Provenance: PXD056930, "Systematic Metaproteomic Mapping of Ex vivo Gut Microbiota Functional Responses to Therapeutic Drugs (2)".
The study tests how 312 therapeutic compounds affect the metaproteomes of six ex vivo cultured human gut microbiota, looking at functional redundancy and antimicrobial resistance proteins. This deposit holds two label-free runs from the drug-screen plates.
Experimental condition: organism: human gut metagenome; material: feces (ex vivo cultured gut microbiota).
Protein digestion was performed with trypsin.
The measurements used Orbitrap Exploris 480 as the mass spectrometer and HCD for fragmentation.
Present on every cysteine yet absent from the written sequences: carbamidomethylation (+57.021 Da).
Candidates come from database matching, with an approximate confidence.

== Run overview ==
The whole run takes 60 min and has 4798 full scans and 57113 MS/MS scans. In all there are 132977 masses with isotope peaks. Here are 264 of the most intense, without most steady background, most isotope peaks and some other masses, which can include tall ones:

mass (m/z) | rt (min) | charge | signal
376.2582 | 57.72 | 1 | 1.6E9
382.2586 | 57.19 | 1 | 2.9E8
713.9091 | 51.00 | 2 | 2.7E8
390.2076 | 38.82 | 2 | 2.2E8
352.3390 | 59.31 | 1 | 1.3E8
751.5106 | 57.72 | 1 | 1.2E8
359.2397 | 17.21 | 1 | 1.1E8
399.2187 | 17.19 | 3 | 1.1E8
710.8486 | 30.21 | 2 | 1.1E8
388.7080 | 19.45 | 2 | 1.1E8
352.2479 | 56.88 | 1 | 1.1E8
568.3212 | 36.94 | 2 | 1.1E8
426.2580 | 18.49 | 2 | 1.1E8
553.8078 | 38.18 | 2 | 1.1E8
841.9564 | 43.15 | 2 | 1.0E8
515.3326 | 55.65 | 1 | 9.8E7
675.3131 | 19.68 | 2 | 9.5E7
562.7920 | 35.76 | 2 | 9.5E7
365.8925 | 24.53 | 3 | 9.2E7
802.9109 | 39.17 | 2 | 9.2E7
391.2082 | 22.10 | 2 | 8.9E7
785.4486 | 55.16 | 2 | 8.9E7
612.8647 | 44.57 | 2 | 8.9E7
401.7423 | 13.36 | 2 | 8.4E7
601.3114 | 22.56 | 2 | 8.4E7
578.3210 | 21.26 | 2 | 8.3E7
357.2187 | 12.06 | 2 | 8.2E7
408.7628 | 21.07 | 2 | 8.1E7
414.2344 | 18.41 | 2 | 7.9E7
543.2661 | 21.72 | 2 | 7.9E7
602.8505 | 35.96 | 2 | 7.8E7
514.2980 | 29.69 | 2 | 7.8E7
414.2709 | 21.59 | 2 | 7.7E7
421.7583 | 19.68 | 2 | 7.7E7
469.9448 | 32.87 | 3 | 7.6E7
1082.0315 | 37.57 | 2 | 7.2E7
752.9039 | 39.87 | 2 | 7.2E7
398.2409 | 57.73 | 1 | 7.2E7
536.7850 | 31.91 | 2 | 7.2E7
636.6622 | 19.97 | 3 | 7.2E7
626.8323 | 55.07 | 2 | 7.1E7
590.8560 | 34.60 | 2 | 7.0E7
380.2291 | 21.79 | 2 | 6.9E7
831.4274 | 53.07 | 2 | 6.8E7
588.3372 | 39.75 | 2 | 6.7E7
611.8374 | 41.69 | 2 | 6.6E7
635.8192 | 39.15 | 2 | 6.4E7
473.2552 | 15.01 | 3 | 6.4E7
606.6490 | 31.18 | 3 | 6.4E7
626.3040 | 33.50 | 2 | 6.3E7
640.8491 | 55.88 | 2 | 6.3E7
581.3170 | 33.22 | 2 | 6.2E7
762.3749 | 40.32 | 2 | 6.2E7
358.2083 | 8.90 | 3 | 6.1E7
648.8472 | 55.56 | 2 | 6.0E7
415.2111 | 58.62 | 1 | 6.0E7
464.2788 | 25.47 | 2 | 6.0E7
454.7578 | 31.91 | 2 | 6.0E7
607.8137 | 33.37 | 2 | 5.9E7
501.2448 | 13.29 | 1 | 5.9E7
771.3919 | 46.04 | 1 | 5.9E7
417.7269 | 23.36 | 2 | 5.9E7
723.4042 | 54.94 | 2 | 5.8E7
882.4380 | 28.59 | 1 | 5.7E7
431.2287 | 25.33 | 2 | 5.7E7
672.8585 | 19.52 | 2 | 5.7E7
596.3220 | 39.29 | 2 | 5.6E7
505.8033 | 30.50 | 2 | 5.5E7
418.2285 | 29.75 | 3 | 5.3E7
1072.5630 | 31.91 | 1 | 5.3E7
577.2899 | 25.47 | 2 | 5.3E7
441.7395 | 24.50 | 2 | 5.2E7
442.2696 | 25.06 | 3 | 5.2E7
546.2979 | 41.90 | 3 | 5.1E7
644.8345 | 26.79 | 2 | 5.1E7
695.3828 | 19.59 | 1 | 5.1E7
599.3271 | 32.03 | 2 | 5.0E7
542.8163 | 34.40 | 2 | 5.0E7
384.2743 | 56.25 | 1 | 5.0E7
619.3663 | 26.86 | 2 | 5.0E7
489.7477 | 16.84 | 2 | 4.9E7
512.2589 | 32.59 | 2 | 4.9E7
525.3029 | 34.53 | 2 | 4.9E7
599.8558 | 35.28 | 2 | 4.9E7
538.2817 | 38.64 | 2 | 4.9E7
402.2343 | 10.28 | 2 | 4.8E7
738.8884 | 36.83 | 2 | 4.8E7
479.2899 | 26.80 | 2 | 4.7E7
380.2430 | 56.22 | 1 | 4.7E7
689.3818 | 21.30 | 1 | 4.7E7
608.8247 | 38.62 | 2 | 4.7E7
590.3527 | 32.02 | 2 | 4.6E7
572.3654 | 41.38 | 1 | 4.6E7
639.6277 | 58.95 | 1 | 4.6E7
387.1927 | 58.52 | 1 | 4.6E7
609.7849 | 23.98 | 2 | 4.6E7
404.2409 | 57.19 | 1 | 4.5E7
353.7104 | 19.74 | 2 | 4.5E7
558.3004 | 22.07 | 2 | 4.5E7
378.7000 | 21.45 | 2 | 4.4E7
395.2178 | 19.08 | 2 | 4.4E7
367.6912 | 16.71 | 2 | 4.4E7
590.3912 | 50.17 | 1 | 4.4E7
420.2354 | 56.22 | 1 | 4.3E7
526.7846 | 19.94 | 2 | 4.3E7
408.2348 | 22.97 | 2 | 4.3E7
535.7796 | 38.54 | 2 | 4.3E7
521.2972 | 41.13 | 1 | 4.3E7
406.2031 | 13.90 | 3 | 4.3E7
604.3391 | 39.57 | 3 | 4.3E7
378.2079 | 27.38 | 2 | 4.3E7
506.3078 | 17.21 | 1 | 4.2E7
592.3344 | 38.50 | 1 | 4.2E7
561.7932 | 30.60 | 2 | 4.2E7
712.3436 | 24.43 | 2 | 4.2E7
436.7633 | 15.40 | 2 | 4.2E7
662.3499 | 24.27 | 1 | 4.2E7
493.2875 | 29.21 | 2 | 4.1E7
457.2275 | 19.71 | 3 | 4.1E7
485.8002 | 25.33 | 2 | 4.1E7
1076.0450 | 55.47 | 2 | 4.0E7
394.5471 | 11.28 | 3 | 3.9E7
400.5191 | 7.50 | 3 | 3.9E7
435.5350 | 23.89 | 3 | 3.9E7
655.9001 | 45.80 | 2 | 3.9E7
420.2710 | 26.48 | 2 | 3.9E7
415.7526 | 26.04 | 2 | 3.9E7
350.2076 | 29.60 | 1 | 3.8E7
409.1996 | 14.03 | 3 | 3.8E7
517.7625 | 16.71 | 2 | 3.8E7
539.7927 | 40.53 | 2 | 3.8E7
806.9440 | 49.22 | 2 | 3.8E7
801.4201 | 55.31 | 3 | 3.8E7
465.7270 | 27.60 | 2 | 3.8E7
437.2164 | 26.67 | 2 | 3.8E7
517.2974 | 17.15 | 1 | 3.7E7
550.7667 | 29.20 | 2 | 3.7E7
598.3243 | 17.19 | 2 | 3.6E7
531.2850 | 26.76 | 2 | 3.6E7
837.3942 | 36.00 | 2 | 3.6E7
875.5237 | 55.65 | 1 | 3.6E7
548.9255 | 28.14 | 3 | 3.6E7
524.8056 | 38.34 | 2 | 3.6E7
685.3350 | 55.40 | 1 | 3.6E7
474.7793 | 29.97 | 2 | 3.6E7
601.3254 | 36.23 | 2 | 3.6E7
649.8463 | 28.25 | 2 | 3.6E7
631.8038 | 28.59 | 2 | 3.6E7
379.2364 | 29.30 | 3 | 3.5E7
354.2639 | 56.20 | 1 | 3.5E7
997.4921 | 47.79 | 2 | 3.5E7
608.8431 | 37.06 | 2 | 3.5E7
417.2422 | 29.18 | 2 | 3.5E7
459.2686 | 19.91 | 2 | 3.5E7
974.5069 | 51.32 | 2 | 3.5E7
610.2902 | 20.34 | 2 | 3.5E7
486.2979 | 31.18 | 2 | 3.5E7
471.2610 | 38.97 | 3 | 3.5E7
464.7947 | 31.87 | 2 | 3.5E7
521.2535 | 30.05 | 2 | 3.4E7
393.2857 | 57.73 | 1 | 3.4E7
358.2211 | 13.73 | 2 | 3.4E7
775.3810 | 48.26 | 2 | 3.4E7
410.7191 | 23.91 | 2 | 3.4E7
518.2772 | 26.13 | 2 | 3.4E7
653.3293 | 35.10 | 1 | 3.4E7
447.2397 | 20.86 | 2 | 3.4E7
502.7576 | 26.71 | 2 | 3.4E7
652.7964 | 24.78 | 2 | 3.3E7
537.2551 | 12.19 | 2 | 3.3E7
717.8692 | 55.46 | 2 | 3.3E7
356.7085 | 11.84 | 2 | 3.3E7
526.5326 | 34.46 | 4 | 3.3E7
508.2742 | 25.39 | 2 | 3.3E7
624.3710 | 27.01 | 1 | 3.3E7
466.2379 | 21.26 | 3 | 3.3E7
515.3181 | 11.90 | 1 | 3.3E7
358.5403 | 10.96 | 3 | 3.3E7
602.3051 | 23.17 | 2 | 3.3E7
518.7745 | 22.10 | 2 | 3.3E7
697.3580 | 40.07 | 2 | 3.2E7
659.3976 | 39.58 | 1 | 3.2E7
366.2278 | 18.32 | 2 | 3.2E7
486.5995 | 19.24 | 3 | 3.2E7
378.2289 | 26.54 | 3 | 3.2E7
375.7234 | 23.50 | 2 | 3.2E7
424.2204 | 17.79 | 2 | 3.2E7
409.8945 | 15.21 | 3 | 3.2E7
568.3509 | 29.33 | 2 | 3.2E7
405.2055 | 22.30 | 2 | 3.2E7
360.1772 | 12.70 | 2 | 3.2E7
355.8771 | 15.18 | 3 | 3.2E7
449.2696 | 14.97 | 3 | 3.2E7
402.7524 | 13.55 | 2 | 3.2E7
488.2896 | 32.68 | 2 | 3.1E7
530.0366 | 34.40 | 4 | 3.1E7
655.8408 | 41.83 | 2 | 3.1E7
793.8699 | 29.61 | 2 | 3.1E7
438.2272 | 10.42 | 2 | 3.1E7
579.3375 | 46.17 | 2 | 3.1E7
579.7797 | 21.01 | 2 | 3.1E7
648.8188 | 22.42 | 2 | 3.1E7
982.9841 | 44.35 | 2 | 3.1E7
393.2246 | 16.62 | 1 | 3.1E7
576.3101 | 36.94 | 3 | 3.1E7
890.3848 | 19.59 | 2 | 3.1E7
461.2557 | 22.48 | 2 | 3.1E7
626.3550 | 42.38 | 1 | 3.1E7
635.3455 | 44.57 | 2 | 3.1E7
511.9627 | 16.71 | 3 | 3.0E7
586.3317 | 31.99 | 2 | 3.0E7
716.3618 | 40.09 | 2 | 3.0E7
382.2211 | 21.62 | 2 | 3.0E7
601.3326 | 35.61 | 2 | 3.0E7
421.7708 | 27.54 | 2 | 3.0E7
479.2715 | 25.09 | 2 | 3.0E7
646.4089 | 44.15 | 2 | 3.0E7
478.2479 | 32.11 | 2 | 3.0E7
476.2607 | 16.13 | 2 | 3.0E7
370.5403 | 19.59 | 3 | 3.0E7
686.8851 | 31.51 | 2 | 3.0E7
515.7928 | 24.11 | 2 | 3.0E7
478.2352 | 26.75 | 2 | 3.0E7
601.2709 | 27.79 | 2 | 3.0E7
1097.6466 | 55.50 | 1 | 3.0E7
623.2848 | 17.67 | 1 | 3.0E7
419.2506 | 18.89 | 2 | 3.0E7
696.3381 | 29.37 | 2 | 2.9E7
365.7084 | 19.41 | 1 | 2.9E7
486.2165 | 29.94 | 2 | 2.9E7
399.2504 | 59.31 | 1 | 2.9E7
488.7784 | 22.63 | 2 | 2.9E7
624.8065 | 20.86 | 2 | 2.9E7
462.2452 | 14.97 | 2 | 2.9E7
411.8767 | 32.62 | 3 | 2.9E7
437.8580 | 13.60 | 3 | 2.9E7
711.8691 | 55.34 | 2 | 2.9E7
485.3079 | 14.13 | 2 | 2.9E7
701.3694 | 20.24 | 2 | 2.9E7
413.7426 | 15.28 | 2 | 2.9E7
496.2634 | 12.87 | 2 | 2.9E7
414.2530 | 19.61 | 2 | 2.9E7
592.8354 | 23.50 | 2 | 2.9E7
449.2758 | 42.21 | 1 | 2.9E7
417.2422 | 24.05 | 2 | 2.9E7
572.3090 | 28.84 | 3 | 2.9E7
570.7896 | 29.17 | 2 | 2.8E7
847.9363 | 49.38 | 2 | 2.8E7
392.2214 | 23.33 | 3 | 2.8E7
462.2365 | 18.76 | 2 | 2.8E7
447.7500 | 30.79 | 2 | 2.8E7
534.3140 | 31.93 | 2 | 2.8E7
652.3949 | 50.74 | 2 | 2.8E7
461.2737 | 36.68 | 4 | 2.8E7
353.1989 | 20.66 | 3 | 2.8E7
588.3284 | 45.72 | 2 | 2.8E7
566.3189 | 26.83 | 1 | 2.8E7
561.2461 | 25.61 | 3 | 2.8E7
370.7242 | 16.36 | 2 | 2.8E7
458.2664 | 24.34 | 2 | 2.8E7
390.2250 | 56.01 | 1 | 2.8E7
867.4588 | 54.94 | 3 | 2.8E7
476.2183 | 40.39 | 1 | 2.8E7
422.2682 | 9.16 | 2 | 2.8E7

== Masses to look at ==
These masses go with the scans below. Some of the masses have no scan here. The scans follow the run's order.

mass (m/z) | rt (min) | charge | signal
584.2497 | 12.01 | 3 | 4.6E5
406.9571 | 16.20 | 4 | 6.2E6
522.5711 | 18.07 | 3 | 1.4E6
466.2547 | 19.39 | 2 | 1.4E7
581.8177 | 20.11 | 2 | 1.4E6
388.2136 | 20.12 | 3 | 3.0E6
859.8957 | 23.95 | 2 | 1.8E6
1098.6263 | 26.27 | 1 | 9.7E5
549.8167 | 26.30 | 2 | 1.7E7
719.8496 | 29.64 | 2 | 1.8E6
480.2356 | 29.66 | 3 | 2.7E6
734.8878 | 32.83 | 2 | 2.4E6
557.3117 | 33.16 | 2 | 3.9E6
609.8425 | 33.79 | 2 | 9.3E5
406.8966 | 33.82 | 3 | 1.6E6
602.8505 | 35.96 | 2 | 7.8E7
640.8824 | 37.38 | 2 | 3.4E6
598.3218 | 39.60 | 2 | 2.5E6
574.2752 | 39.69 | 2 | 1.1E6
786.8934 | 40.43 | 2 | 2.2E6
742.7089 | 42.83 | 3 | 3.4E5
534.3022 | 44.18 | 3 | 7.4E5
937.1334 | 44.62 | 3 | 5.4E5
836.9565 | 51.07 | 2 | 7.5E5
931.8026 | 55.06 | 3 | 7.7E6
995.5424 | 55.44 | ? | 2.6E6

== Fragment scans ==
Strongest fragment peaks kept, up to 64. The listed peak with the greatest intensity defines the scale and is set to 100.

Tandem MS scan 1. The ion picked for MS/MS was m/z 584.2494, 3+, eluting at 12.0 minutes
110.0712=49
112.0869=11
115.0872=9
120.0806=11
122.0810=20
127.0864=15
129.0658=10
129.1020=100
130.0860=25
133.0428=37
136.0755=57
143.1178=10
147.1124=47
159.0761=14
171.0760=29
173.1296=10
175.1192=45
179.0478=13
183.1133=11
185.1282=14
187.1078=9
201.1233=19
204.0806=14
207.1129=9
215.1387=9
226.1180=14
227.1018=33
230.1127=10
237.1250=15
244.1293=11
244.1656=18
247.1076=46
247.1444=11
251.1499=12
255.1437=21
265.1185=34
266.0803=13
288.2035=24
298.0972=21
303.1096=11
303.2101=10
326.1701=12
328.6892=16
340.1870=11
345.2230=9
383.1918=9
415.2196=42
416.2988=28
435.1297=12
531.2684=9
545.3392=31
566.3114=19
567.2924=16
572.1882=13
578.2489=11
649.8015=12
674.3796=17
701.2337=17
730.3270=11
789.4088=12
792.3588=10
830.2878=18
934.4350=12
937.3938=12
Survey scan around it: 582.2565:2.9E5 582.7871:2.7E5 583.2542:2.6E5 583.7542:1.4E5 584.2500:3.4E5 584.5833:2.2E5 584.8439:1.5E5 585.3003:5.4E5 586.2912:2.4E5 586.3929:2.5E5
Ranking: unidentified

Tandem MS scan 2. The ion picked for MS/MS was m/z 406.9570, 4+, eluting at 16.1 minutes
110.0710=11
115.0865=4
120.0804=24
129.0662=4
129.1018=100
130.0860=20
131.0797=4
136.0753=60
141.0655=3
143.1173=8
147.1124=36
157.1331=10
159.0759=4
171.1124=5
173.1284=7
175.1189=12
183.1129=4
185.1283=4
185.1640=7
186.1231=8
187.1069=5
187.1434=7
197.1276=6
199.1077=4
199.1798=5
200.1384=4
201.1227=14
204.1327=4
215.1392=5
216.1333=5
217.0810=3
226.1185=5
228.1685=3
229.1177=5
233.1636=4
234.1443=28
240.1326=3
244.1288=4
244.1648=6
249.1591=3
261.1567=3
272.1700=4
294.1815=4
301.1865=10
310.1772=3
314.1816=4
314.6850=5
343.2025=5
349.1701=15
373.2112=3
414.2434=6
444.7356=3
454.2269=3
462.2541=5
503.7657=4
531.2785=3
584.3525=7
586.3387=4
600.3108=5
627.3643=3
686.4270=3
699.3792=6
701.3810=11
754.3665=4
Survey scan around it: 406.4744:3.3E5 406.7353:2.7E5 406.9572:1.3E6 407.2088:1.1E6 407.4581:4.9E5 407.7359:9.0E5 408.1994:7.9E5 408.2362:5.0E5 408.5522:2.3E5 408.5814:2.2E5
Ranking: not identified

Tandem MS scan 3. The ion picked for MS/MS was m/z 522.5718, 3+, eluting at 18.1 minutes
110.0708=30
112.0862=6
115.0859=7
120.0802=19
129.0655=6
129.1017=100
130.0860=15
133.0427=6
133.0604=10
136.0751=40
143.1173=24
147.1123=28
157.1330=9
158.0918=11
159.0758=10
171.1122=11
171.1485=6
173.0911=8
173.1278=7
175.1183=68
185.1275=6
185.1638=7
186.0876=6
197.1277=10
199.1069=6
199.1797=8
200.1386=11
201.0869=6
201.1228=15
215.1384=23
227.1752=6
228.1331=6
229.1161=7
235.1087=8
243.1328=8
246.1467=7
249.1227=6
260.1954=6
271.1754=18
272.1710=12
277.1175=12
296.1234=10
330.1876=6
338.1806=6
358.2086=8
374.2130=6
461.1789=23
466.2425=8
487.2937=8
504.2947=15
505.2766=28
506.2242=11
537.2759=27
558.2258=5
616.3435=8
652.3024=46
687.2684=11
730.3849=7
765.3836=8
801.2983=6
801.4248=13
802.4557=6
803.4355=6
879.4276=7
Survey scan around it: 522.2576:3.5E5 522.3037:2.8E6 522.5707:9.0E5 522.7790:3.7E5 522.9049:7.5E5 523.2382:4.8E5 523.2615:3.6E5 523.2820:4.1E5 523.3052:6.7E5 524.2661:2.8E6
Ranking:
1) CKGDPENIDAQYR (99%)
Ions assigned: 112.0862 = immonium R-NH3, 133.0427 = a1, 136.0751 = immonium Y, 158.0918 = y1-NH3, 175.1183 = y1, 338.1806 = y2, 461.1789 = b4, 466.2425 = y3, 537.2759 = y4, 558.2258 = b5, 652.3024 = y5, 687.2684 = b6, 765.3836 = y6, 879.4276 = y7

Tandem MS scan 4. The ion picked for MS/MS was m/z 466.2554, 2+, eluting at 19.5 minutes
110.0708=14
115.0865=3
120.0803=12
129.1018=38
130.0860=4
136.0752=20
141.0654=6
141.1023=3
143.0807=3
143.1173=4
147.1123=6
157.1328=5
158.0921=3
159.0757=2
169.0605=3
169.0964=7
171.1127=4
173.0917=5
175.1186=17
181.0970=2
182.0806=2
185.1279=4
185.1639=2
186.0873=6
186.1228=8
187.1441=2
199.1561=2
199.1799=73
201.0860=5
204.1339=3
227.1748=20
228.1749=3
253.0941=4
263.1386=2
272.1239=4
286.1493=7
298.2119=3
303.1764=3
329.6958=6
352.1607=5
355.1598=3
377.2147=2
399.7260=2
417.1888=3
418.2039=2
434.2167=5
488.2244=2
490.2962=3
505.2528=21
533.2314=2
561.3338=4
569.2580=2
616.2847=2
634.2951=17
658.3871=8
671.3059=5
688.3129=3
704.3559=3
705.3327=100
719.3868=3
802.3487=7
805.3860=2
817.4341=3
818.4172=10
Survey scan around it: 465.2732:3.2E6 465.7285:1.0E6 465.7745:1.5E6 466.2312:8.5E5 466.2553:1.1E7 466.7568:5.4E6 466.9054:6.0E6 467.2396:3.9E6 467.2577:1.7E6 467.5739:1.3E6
Ranking:
1) LIAEAMQR (99%)
Ions assigned: 157.1328 = int. IA-CO, 158.0921 = y1-NH3, 173.0917 = int. AE-CO, 175.1186 = y1, 185.1279 = int. IA, 199.1799 = a2, 201.0860 = int. AE, 227.1748 = b2, 272.1239 = int. AEA, 286.1493 = y2-NH3, 298.2119 = b3, 303.1764 = y2, 417.1888 = y3-NH3, 434.2167 = y3, 488.2244 = y4-NH3, 505.2528 = y4, 616.2847 = y5-H2O, 634.2951 = y5, 688.3129 = y6-NH3, 705.3327 = y6, 818.4172 = y7

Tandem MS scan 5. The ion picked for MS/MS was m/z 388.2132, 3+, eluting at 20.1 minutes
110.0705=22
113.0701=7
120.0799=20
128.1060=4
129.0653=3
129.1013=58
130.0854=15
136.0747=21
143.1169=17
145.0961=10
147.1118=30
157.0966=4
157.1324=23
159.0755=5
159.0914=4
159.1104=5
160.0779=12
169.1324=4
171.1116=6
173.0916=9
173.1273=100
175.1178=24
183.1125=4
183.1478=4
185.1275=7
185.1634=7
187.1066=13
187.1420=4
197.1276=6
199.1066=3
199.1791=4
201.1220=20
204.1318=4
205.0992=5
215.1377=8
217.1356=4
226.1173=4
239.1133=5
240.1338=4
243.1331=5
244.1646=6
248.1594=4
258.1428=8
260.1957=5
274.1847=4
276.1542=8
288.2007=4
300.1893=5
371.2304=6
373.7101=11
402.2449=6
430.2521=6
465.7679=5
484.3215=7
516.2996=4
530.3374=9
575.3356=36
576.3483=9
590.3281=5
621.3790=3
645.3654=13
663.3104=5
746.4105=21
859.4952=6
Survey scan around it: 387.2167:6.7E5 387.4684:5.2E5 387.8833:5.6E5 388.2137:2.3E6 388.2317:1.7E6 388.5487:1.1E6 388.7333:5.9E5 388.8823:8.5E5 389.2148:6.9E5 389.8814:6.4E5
Ranking:
1) MTAITDKLNR (99%)
Ions assigned: 175.1178 = y1, 205.0992 = a2, 373.7101 = y6^2, 402.2449 = y3, 430.2521 = y7^2, 465.7679 = y8^2, 516.2996 = y9^2, 530.3374 = y4, 645.3654 = y5, 746.4105 = y6, 859.4952 = y7

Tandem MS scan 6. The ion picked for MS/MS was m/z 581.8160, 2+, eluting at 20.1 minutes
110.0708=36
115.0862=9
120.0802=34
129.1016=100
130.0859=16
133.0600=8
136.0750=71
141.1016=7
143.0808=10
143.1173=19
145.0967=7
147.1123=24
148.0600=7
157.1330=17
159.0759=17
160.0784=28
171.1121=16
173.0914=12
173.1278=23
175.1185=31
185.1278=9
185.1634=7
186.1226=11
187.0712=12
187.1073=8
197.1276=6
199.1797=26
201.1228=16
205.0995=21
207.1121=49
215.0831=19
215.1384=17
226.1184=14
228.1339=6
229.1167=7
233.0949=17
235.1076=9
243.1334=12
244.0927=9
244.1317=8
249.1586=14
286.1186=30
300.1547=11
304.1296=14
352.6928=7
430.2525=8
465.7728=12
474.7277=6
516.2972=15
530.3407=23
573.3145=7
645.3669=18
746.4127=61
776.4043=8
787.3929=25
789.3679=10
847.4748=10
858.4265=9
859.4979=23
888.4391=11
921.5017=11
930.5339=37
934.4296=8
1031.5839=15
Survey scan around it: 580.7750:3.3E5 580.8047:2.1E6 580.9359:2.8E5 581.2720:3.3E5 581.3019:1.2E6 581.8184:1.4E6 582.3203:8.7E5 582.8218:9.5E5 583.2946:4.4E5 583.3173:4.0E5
The same neutral mass as scan 5, at another charge and at about the same time. Shared peaks include that scan's y1, y4, y5, y6, y7, y7^2, y8^2 and y9^2.
Ranking:
1) MTAITDKLNR (99%)
Ions assigned: 175.1185 = y1, 205.0995 = a2, 215.0831 = b2-H2O, 233.0949 = b2, 286.1186 = b3-H2O, 304.1296 = b3, 430.2525 = y7^2, 465.7728 = y8^2, 516.2972 = y9^2, 530.3407 = y4, 645.3669 = y5, 746.4127 = y6, 859.4979 = y7, 930.5339 = y8, 1031.5839 = y9

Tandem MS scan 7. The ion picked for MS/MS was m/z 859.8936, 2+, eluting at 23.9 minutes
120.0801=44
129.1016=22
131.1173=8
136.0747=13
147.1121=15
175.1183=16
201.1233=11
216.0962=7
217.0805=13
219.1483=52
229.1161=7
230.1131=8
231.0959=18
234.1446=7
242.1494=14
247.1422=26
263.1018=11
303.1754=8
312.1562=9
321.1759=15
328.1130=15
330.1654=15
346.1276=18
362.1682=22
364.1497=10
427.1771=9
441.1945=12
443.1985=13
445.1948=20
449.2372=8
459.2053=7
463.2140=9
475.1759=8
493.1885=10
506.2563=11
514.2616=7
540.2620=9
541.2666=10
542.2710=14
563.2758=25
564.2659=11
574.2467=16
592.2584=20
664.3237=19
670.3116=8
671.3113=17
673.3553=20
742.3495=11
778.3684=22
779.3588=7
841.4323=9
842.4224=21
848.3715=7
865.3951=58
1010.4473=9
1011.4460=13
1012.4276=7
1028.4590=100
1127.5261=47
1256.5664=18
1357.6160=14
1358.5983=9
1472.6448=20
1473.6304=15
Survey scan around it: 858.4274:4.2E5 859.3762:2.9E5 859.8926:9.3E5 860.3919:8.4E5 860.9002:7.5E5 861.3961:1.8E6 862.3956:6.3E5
Ranking:
1) VFDTEVYSNTGGQSSK (99%)
Ions assigned: 120.0801 = immonium F, 129.1016 = y1-H2O, 136.0747 = immonium Y, 147.1121 = y1, 201.1233 = int. EV-CO, 216.0962 = int. NT, 217.0805 = int. DT, 219.1483 = a2, 229.1161 = int. EV, 231.0959 = int. TE, 234.1446 = y2, 247.1422 = b2, 263.1018 = int. FD, 312.1562 = int. TEV-H2O, 321.1759 = y3, 330.1654 = int. TEV, 362.1682 = b3, 364.1497 = int. FDT, 449.2372 = y4, 463.2140 = b4, 493.1885 = int. FDTE, 506.2563 = y5, 563.2758 = y6, 564.2659 = y11^2, 574.2467 = b5-H2O, 592.2584 = b5, 664.3237 = y7, 670.3116 = y13-H2O^2, 778.3684 = y8, 848.3715 = y9-NH3, 865.3951 = y9, 1010.4473 = y10-H2O, 1011.4460 = y10-NH3, 1028.4590 = y10, 1127.5261 = y11, 1256.5664 = y12, 1357.6160 = y13, 1472.6448 = y14

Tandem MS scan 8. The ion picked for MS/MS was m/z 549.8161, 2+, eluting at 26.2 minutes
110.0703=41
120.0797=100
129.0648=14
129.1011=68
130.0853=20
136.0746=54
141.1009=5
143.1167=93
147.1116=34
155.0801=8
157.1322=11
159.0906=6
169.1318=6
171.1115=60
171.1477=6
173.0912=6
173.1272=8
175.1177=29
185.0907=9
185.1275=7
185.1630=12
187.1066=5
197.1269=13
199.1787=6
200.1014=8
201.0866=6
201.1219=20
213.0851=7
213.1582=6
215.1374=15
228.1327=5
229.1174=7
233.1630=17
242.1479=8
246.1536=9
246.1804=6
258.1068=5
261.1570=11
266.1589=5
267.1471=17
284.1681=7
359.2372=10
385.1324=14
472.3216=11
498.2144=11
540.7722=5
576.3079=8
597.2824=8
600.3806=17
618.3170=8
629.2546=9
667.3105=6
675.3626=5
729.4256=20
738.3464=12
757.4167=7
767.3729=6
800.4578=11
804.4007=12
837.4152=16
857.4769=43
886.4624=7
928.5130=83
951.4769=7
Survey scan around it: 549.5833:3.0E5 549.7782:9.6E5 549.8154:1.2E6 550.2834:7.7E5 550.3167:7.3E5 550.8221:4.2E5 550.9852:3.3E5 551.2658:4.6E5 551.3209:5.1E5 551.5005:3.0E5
Ranking:
1) AVAGAEQILAR (99%)
Ions assigned: 143.1167 = a2, 171.1115 = b2, 175.1177 = y1, 200.1014 = int. AGA, 228.1327 = int. VAG, 242.1479 = b3, 246.1536 = y2, 258.1068 = int. GAE, 359.2372 = y3, 472.3216 = y4, 600.3806 = y5, 729.4256 = y6, 800.4578 = y7, 857.4769 = y8, 928.5130 = y9

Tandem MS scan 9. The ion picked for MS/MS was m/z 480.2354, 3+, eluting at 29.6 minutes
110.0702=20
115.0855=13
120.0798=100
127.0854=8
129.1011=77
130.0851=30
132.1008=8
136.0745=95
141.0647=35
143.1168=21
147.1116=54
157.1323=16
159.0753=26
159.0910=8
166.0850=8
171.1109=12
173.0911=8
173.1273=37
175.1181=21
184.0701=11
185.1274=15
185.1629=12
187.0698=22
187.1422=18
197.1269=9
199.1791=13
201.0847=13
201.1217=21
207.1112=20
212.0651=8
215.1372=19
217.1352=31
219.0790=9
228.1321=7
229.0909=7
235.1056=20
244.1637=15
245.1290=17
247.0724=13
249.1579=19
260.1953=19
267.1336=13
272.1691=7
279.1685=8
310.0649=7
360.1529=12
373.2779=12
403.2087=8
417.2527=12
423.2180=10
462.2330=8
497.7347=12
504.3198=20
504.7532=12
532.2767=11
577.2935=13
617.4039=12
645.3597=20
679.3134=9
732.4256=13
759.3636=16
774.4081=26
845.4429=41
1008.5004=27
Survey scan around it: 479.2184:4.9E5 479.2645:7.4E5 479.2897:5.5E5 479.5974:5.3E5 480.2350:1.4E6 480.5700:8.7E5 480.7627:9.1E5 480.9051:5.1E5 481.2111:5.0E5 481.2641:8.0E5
Ranking:
1) ADMLYAEIDRNK (99%)
Ions assigned: 129.1011 = y1-H2O, 130.0851 = y1-NH3, 136.0745 = immonium Y, 147.1116 = y1, 159.0753 = a2, 187.0698 = b2, 360.1529 = int. DML, 417.2527 = y3, 423.2180 = y7^2, 504.7532 = y8^2, 532.2767 = y4, 645.3597 = y5, 774.4081 = y6, 845.4429 = y7, 1008.5004 = y8

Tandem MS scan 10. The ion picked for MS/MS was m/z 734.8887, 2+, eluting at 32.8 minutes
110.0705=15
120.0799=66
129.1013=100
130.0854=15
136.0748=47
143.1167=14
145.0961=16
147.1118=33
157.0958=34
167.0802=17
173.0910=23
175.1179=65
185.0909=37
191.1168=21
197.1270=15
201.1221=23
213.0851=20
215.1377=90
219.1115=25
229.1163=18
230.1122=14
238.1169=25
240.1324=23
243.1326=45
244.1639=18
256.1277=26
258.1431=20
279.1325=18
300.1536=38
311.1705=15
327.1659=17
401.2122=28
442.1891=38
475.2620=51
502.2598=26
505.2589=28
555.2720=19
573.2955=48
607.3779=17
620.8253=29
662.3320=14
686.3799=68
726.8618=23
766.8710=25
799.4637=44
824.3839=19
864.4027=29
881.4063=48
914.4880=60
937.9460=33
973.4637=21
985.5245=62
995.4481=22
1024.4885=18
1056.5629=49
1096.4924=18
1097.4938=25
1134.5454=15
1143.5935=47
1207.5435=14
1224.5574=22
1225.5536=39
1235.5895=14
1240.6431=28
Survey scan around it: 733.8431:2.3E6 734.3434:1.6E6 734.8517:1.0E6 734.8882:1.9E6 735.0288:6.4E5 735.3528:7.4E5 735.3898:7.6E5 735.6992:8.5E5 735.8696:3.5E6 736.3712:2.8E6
Ranking:
1) LDPSAADIIATPER (99%)
Ions assigned: 175.1179 = y1, 201.1221 = a2, 229.1163 = b2, 230.1122 = int. SAA, 238.1169 = int. PSA-H2O, 256.1277 = int. PSA, 300.1536 = int. ADI, 327.1659 = int. PSAA, 401.2122 = y3, 442.1891 = int. PSAAD, 502.2598 = y4, 555.2720 = b6, 573.2955 = y5, 620.8253 = y12^2, 686.3799 = y6, 799.4637 = y7, 914.4880 = y8, 985.5245 = y9, 1056.5629 = y10, 1143.5935 = y11, 1240.6431 = y12

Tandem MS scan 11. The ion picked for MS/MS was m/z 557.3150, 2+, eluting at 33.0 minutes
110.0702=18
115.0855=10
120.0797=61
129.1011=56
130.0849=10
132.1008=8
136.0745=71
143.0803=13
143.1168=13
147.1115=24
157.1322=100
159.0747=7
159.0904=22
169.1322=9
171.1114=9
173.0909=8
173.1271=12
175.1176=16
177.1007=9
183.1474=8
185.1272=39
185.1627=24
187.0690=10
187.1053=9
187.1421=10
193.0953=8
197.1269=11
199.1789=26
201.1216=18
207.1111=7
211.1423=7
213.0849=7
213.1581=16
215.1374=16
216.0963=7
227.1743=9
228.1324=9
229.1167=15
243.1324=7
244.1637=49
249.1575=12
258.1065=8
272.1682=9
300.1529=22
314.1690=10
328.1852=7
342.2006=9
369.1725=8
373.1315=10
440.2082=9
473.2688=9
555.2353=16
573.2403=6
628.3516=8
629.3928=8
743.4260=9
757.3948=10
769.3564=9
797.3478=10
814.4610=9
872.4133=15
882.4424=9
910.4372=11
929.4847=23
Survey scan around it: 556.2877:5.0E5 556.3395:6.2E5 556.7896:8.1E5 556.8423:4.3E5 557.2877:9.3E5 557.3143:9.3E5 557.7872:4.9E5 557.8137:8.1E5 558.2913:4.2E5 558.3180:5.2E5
Ranking:
1) ALDAADISIPK (99%)
Ions assigned: 129.1011 = y1-H2O, 130.0849 = y1-NH3, 147.1115 = y1, 157.1322 = a2, 185.1272 = b2, 244.1637 = y2, 258.1065 = int. DAA, 300.1529 = b3, 328.1852 = y6-NH3^2, 373.1315 = int. DAAD, 743.4260 = y7, 814.4610 = y8, 929.4847 = y9

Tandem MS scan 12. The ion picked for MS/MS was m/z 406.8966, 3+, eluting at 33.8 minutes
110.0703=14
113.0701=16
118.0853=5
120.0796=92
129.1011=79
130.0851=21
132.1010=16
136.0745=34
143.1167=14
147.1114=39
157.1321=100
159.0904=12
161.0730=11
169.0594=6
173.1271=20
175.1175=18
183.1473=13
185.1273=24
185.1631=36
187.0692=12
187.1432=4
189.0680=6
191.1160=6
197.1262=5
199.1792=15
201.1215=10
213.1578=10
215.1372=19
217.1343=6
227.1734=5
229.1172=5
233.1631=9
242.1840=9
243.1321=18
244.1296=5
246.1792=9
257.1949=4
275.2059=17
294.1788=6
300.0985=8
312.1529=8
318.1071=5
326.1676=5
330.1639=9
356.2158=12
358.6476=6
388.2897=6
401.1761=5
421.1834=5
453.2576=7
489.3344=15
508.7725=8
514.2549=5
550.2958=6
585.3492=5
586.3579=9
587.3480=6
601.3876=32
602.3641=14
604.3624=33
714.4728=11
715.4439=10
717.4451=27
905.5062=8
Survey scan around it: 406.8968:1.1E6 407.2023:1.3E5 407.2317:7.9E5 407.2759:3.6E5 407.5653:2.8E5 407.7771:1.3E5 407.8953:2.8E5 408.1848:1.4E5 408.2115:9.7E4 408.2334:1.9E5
Ranking:
1) ALEGMLDTLKK (99%)
Ions assigned: 129.1011 = y1-H2O, 130.0851 = y1-NH3, 147.1114 = y1, 157.1321 = a2, 185.1273 = b2, 257.1949 = y2-H2O, 275.2059 = y2, 300.0985 = int. EGM-H2O, 312.1529 = int. LDT-H2O, 318.1071 = int. EGM, 330.1639 = int. LDT, 388.2897 = y3, 453.2576 = y8^2, 489.3344 = y4, 508.7725 = y9-H2O^2, 586.3579 = y5-H2O, 604.3624 = y5, 717.4451 = y6, 905.5062 = y8

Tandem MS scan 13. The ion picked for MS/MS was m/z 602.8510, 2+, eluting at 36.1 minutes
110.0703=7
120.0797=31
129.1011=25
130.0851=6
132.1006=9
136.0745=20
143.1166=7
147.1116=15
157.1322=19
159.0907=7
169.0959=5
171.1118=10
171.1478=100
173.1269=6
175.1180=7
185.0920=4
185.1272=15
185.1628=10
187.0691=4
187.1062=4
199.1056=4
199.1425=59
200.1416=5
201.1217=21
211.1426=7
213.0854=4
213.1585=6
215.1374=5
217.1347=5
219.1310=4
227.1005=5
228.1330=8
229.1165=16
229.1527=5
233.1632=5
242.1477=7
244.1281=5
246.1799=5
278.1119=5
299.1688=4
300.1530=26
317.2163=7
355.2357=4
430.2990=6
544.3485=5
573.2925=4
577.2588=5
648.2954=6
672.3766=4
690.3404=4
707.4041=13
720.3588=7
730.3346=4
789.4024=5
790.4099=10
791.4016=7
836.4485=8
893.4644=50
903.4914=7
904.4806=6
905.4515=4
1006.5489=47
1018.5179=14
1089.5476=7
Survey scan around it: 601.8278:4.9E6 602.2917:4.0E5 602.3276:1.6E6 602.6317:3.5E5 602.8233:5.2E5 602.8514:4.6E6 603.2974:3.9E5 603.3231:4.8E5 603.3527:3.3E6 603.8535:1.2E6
Ranking:
1) VVLGEYNLAVK (99%)
Ions assigned: 129.1011 = y1-H2O, 130.0851 = y1-NH3, 136.0745 = immonium Y, 143.1166 = int. LG-CO, 147.1116 = y1, 157.1322 = int. LA-CO, 171.1118 = int. LG, 171.1478 = a2, 185.1272 = int. LA, 185.1628 = int. VL-CO, 187.0691 = int. GE, 199.1425 = b2, 213.1585 = int. VL, 228.1330 = int. NL, 229.1527 = y2-NH3, 246.1799 = y2, 278.1119 = int. YN, 299.1688 = int. NLA, 300.1530 = int. LGE, 317.2163 = y3, 430.2990 = y4, 707.4041 = y6, 836.4485 = y7, 893.4644 = y8, 1006.5489 = y9

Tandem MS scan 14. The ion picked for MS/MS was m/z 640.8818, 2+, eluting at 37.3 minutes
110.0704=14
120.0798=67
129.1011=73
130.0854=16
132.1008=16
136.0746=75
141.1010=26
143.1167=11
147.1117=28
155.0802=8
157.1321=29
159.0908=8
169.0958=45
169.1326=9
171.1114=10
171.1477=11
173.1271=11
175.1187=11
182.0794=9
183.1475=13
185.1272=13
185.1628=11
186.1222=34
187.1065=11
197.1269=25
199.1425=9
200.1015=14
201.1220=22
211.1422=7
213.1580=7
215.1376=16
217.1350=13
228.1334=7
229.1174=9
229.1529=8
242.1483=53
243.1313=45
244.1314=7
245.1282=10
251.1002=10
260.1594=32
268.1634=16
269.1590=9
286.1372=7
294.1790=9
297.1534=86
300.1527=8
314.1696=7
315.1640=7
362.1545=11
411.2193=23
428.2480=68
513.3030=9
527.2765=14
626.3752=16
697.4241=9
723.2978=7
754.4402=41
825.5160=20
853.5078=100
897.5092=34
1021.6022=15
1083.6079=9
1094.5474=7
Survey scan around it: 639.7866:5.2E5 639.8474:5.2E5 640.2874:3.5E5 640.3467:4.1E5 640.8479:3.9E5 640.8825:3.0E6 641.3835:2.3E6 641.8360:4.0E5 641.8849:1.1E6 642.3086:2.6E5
Ranking:
1) KVVADIAGVPAQI (99%)
Ions assigned: 132.1008 = y1, 211.1422 = b2-NH3, 228.1334 = int. AGV, 242.1483 = y2-H2O, 243.1313 = y2-NH3, 260.1594 = y2, 268.1634 = int. VPA, 286.1372 = int. VAD, 297.1534 = int. PAQ, 300.1527 = int. ADI, 314.1696 = y3-NH3, 411.2193 = y4-NH3, 428.2480 = y4, 513.3030 = b5, 626.3752 = b6, 697.4241 = b7, 754.4402 = b8, 825.5160 = a9, 853.5078 = b9, 1021.6022 = b11

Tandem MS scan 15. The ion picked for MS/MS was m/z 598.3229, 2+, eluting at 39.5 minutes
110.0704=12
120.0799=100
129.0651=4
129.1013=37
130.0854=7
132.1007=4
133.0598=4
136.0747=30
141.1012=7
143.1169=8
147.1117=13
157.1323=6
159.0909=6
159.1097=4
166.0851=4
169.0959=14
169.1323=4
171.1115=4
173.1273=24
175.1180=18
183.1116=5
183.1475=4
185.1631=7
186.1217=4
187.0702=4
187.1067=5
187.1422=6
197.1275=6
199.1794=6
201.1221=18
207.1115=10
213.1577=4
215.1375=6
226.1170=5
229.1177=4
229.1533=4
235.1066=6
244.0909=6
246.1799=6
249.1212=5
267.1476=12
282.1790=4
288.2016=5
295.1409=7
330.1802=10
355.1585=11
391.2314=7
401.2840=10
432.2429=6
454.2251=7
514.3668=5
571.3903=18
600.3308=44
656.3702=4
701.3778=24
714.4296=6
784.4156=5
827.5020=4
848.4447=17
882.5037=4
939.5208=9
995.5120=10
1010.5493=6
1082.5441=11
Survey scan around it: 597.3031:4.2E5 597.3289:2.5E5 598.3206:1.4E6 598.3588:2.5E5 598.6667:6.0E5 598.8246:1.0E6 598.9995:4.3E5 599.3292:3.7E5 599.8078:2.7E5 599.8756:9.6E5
Ranking:
1) LSFFTPAGEVK (99%)
Ions assigned: 120.0799 = immonium F, 129.0651 = int. AG, 129.1013 = y1-H2O, 130.0854 = y1-NH3, 141.1012 = int. PA-CO, 147.1117 = y1, 169.0959 = int. PA, 173.1273 = a2, 183.1116 = b2-H2O, 187.0702 = int. GE, 201.1221 = b2, 207.1115 = int. SF-CO, 226.1170 = int. PAG, 229.1177 = int. EV, 229.1533 = y2-NH3, 235.1066 = int. SF, 246.1799 = y2, 249.1212 = int. FT, 267.1476 = int. FF-CO, 295.1409 = int. FF, 330.1802 = b3-H2O, 355.1585 = int. PAGE, 432.2429 = y4, 454.2251 = int. PAGEV, 600.3308 = y6, 701.3778 = y7, 848.4447 = y8, 995.5120 = y9, 1082.5441 = y10

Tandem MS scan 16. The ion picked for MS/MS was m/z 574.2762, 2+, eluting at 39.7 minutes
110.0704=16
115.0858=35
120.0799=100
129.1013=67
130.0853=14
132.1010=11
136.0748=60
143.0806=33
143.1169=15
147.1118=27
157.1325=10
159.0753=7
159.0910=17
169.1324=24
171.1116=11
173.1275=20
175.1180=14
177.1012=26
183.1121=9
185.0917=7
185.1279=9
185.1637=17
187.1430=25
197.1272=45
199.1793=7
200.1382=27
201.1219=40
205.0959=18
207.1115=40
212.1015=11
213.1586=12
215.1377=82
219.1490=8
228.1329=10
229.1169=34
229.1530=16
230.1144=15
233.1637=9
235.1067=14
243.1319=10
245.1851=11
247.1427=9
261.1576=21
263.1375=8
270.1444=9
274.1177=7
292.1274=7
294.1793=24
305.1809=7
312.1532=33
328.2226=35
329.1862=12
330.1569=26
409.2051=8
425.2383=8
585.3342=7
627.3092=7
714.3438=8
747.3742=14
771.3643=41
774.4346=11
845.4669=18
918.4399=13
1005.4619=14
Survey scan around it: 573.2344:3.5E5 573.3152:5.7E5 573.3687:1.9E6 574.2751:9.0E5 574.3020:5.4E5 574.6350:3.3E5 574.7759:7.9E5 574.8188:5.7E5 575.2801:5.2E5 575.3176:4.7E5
Ranking:
1) AASFGSFADFK (99%)
Ions assigned: 115.0858 = a2, 120.0799 = immonium F, 129.1013 = y1-H2O, 130.0853 = y1-NH3, 143.0806 = b2, 147.1118 = y1, 212.1015 = b3-H2O, 230.1144 = b3, 274.1177 = int. SFG-H2O, 292.1274 = int. SFG, 294.1793 = y2, 409.2051 = y3, 627.3092 = y5, 714.3438 = y6, 771.3643 = y7, 1005.4619 = y9

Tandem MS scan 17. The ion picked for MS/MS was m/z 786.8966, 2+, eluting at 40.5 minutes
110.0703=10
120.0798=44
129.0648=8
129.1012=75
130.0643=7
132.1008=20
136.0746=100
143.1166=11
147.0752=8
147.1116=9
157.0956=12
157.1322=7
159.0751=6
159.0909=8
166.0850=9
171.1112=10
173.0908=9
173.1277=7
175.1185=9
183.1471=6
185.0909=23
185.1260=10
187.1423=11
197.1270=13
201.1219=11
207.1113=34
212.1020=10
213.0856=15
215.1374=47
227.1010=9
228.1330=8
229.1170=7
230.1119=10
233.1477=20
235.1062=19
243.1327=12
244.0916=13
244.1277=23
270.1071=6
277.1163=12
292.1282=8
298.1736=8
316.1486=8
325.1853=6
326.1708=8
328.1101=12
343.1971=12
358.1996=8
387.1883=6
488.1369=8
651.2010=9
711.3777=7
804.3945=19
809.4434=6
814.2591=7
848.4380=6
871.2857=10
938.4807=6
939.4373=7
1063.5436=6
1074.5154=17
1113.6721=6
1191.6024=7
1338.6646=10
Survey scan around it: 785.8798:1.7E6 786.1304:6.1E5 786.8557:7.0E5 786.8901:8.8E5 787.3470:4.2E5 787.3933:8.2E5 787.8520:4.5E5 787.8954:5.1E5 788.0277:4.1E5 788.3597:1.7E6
Ranking:
1) YAGTELEVEGTKYL (60%)
Ions assigned: 132.1008 = y1, 136.0746 = immonium Y, 207.1113 = a2, 212.1020 = int. AGT-H2O, 230.1119 = int. AGT, 235.1062 = b2, 292.1282 = b3, 387.1883 = int. VEGT, 809.4434 = y7, 938.4807 = y8, 1338.6646 = y12

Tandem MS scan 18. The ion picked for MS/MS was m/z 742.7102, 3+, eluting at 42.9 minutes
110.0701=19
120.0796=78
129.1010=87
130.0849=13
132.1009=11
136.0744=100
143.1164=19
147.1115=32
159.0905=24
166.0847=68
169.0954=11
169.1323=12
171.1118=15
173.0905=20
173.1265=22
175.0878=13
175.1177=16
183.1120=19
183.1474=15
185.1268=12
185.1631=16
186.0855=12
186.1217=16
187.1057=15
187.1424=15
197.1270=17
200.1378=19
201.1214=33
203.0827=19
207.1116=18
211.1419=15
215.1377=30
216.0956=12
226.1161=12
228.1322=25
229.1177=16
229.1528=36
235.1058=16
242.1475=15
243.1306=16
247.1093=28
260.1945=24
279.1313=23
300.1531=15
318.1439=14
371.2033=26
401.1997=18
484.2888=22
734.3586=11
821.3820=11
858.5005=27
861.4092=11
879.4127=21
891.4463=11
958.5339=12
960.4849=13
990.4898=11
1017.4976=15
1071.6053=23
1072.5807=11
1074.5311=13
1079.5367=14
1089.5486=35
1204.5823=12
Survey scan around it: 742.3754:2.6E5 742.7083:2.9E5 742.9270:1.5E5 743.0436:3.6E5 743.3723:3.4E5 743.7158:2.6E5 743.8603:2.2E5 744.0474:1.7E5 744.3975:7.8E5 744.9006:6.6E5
Ranking:
1) VM[Oxidation]AFTTNKLDPLFENNDLK (90%)
Ions assigned: 120.0796 = immonium F, 129.1010 = y1-H2O, 130.0849 = y1-NH3, 147.1115 = y1, 183.1120 = b2-CH4SO, 247.1093 = b2, 260.1945 = y2, 318.1439 = b3, 861.4092 = y7-H2O, 879.4127 = y7, 990.4898 = y17^2, 1089.5486 = y9, 1204.5823 = y10

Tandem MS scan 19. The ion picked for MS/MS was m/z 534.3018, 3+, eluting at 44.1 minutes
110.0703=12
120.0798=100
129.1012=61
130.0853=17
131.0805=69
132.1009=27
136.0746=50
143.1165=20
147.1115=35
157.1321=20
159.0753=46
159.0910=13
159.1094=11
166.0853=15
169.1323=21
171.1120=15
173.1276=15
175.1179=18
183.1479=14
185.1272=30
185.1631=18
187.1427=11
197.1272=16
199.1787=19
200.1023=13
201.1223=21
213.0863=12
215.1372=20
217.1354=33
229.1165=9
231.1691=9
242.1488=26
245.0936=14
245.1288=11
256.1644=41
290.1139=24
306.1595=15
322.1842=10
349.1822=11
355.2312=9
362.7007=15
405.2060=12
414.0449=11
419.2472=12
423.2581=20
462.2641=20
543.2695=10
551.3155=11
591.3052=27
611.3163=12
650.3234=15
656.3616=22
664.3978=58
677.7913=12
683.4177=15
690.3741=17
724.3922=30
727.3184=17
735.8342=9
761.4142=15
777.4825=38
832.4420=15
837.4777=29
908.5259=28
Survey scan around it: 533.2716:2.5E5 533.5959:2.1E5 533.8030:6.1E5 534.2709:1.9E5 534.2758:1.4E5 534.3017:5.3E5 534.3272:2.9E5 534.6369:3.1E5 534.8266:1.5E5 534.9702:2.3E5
Ranking:
1) IKDDAIIAAVELSSR (90%)
Ions assigned: 175.1179 = y1, 245.1288 = y2-NH3, 349.1822 = y3, 462.2641 = y4, 543.2695 = b5, 591.3052 = y5, 656.3616 = b6, 690.3741 = y6, 761.4142 = y7, 832.4420 = y8

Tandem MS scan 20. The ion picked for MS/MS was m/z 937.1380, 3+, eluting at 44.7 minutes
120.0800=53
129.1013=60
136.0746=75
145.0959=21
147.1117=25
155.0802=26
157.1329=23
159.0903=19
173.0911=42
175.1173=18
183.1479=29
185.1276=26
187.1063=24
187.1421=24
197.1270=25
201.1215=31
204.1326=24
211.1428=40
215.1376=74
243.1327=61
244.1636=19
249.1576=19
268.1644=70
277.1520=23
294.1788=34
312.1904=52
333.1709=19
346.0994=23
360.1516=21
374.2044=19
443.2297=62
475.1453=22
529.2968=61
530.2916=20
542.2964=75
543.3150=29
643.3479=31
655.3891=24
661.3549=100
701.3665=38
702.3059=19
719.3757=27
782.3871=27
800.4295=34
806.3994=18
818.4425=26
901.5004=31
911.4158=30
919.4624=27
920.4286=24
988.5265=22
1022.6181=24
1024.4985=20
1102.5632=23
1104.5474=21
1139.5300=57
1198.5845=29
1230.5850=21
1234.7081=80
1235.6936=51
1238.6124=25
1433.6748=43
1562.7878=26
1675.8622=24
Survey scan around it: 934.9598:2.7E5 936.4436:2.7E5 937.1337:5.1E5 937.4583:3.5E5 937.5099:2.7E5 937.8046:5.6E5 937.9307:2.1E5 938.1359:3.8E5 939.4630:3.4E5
Ranking:
1) ATIESTEDTSVIEAM[Oxidation]LNSPFKPVEGK (90%)
Ions assigned: 120.0800 = immonium F, 129.1013 = y1-H2O, 145.0959 = a2, 147.1117 = y1, 155.0802 = b2-H2O, 173.0911 = b2, 187.1063 = y2-NH3, 204.1326 = y2, 268.1644 = b3-H2O, 333.1709 = y3, 529.2968 = y5, 901.5004 = y8, 988.5265 = y9, 1102.5632 = y10, 1230.5850 = b23-NH3^2, 1562.7878 = y14, 1675.8622 = y15

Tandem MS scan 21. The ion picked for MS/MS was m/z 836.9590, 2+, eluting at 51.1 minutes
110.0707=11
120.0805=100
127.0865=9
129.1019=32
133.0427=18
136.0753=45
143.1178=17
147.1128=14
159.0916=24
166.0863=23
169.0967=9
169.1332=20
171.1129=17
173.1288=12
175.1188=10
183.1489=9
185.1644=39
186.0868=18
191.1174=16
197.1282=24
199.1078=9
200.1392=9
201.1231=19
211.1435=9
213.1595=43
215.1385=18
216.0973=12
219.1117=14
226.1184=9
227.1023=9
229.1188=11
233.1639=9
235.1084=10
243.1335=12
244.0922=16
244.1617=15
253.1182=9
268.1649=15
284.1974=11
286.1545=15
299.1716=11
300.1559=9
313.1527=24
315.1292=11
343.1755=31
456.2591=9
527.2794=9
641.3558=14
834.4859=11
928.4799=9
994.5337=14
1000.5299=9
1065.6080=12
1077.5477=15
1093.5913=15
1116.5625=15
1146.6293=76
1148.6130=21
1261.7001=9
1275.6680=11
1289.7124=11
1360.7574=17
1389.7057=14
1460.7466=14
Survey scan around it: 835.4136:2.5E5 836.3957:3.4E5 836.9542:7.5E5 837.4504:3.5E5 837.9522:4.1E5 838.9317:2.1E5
Ranking:
1) VLANEPVDRVPVAFF (99%)
Ions assigned: 120.0805 = immonium F, 166.0863 = y1, 185.1644 = a2, 213.1595 = b2, 268.1649 = int. PVA, 284.1974 = b3, 299.1716 = int. LAN, 313.1527 = y2, 315.1292 = int. ANE, 527.2794 = b5, 994.5337 = b9, 1065.6080 = a10, 1093.5913 = b10, 1146.6293 = y10, 1275.6680 = y11, 1289.7124 = b12, 1360.7574 = b13, 1389.7057 = y12, 1460.7466 = y13

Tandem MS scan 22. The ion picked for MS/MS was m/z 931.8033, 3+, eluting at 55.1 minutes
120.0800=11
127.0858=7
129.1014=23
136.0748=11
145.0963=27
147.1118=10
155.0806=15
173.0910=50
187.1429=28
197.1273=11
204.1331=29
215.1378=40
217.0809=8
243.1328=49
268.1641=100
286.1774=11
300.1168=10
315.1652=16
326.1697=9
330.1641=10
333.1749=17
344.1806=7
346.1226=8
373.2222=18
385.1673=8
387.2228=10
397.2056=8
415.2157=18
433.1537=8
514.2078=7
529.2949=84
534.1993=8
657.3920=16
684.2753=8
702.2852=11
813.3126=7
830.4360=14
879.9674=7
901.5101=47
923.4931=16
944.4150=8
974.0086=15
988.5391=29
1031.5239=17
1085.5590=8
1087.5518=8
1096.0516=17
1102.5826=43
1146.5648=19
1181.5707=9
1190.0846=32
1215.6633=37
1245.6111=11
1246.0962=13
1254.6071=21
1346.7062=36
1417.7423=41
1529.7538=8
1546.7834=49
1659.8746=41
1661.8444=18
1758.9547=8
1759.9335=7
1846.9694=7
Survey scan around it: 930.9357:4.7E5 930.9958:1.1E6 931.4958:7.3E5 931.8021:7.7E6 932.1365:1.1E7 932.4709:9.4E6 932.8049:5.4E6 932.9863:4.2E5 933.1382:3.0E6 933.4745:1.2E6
Against scan 20, the neutral mass is about 16.00 Da lighter. Recurring here: scan 20's b2, y1, y2, y3, y5, y8, y9 and y10. Moved by the same mass: scan 20's y14 to 1546.7834, y15 to 1659.8746.
Ranking:
1) ATIESTEDTSVIEAMLNSPFKPVEGK (99%)
Ions assigned: 120.0800 = immonium F, 129.1014 = y1-H2O, 145.0963 = a2, 147.1118 = y1, 155.0806 = b2-H2O, 173.0910 = b2, 187.1429 = int. TI-CO, 197.1273 = int. PV, 204.1331 = y2, 215.1378 = int. TI, 217.0809 = int. ES, 243.1328 = int. IE, 268.1641 = b3-H2O, 286.1774 = b3, 315.1652 = y3-H2O, 326.1697 = int. PVE, 330.1641 = int. IES, 333.1749 = y3, 344.1806 = int. TIE, 346.1226 = int. TED, 373.2222 = int. PFK, 387.2228 = a4, 397.2056 = b4-H2O, 415.2157 = b4, 433.1537 = int. STED, 529.2949 = y5, 657.3920 = y6, 830.4360 = y15^2, 879.9674 = y16^2, 901.5101 = y8, 923.4931 = y17^2, 974.0086 = y18^2, 988.5391 = y9, 1031.5239 = y19^2, 1085.5590 = y10-NH3, 1096.0516 = y20^2, 1102.5826 = y10, 1146.5648 = y21^2, 1181.5707 = b22^2, 1190.0846 = y22^2, 1215.6633 = y11, 1245.6111 = y23-H2O^2, 1246.0962 = y23-NH3^2, 1254.6071 = y23^2, 1346.7062 = y12, 1417.7423 = y13, 1529.7538 = y14-NH3, 1546.7834 = y14, 1659.8746 = y15

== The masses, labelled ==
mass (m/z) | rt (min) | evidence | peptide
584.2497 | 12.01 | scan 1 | unlabelled
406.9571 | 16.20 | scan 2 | unlabelled
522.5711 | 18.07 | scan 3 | CKGDPENIDAQYR
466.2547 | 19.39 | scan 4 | LIAEAMQR
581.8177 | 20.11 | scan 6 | MTAITDKLNR
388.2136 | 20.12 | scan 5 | MTAITDKLNR
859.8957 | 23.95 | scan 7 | VFDTEVYSNTGGQSSK
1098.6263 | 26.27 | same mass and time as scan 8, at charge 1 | AVAGAEQILAR
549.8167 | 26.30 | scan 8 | AVAGAEQILAR
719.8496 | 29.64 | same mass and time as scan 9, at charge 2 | ADMLYAEIDRNK
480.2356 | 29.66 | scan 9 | ADMLYAEIDRNK
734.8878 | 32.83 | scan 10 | LDPSAADIIATPER
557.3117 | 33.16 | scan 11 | ALDAADISIPK
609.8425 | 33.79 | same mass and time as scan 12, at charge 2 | ALEGMLDTLKK
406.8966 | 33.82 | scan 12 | ALEGMLDTLKK
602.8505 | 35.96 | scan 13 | VVLGEYNLAVK
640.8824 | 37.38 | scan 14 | KVVADIAGVPAQI
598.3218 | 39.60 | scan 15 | LSFFTPAGEVK
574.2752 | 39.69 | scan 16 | AASFGSFADFK
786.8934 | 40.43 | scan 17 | YAGTELEVEGTKYL (uncertain)
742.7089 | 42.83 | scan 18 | VM[Oxidation]AFTTNKLDPLFENNDLK
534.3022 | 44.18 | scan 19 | IKDDAIIAAVELSSR
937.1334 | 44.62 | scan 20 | ATIESTEDTSVIEAM[Oxidation]LNSPFKPVEGK
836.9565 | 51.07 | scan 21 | VLANEPVDRVPVAFF
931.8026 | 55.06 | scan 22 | ATIESTEDTSVIEAMLNSPFKPVEGK
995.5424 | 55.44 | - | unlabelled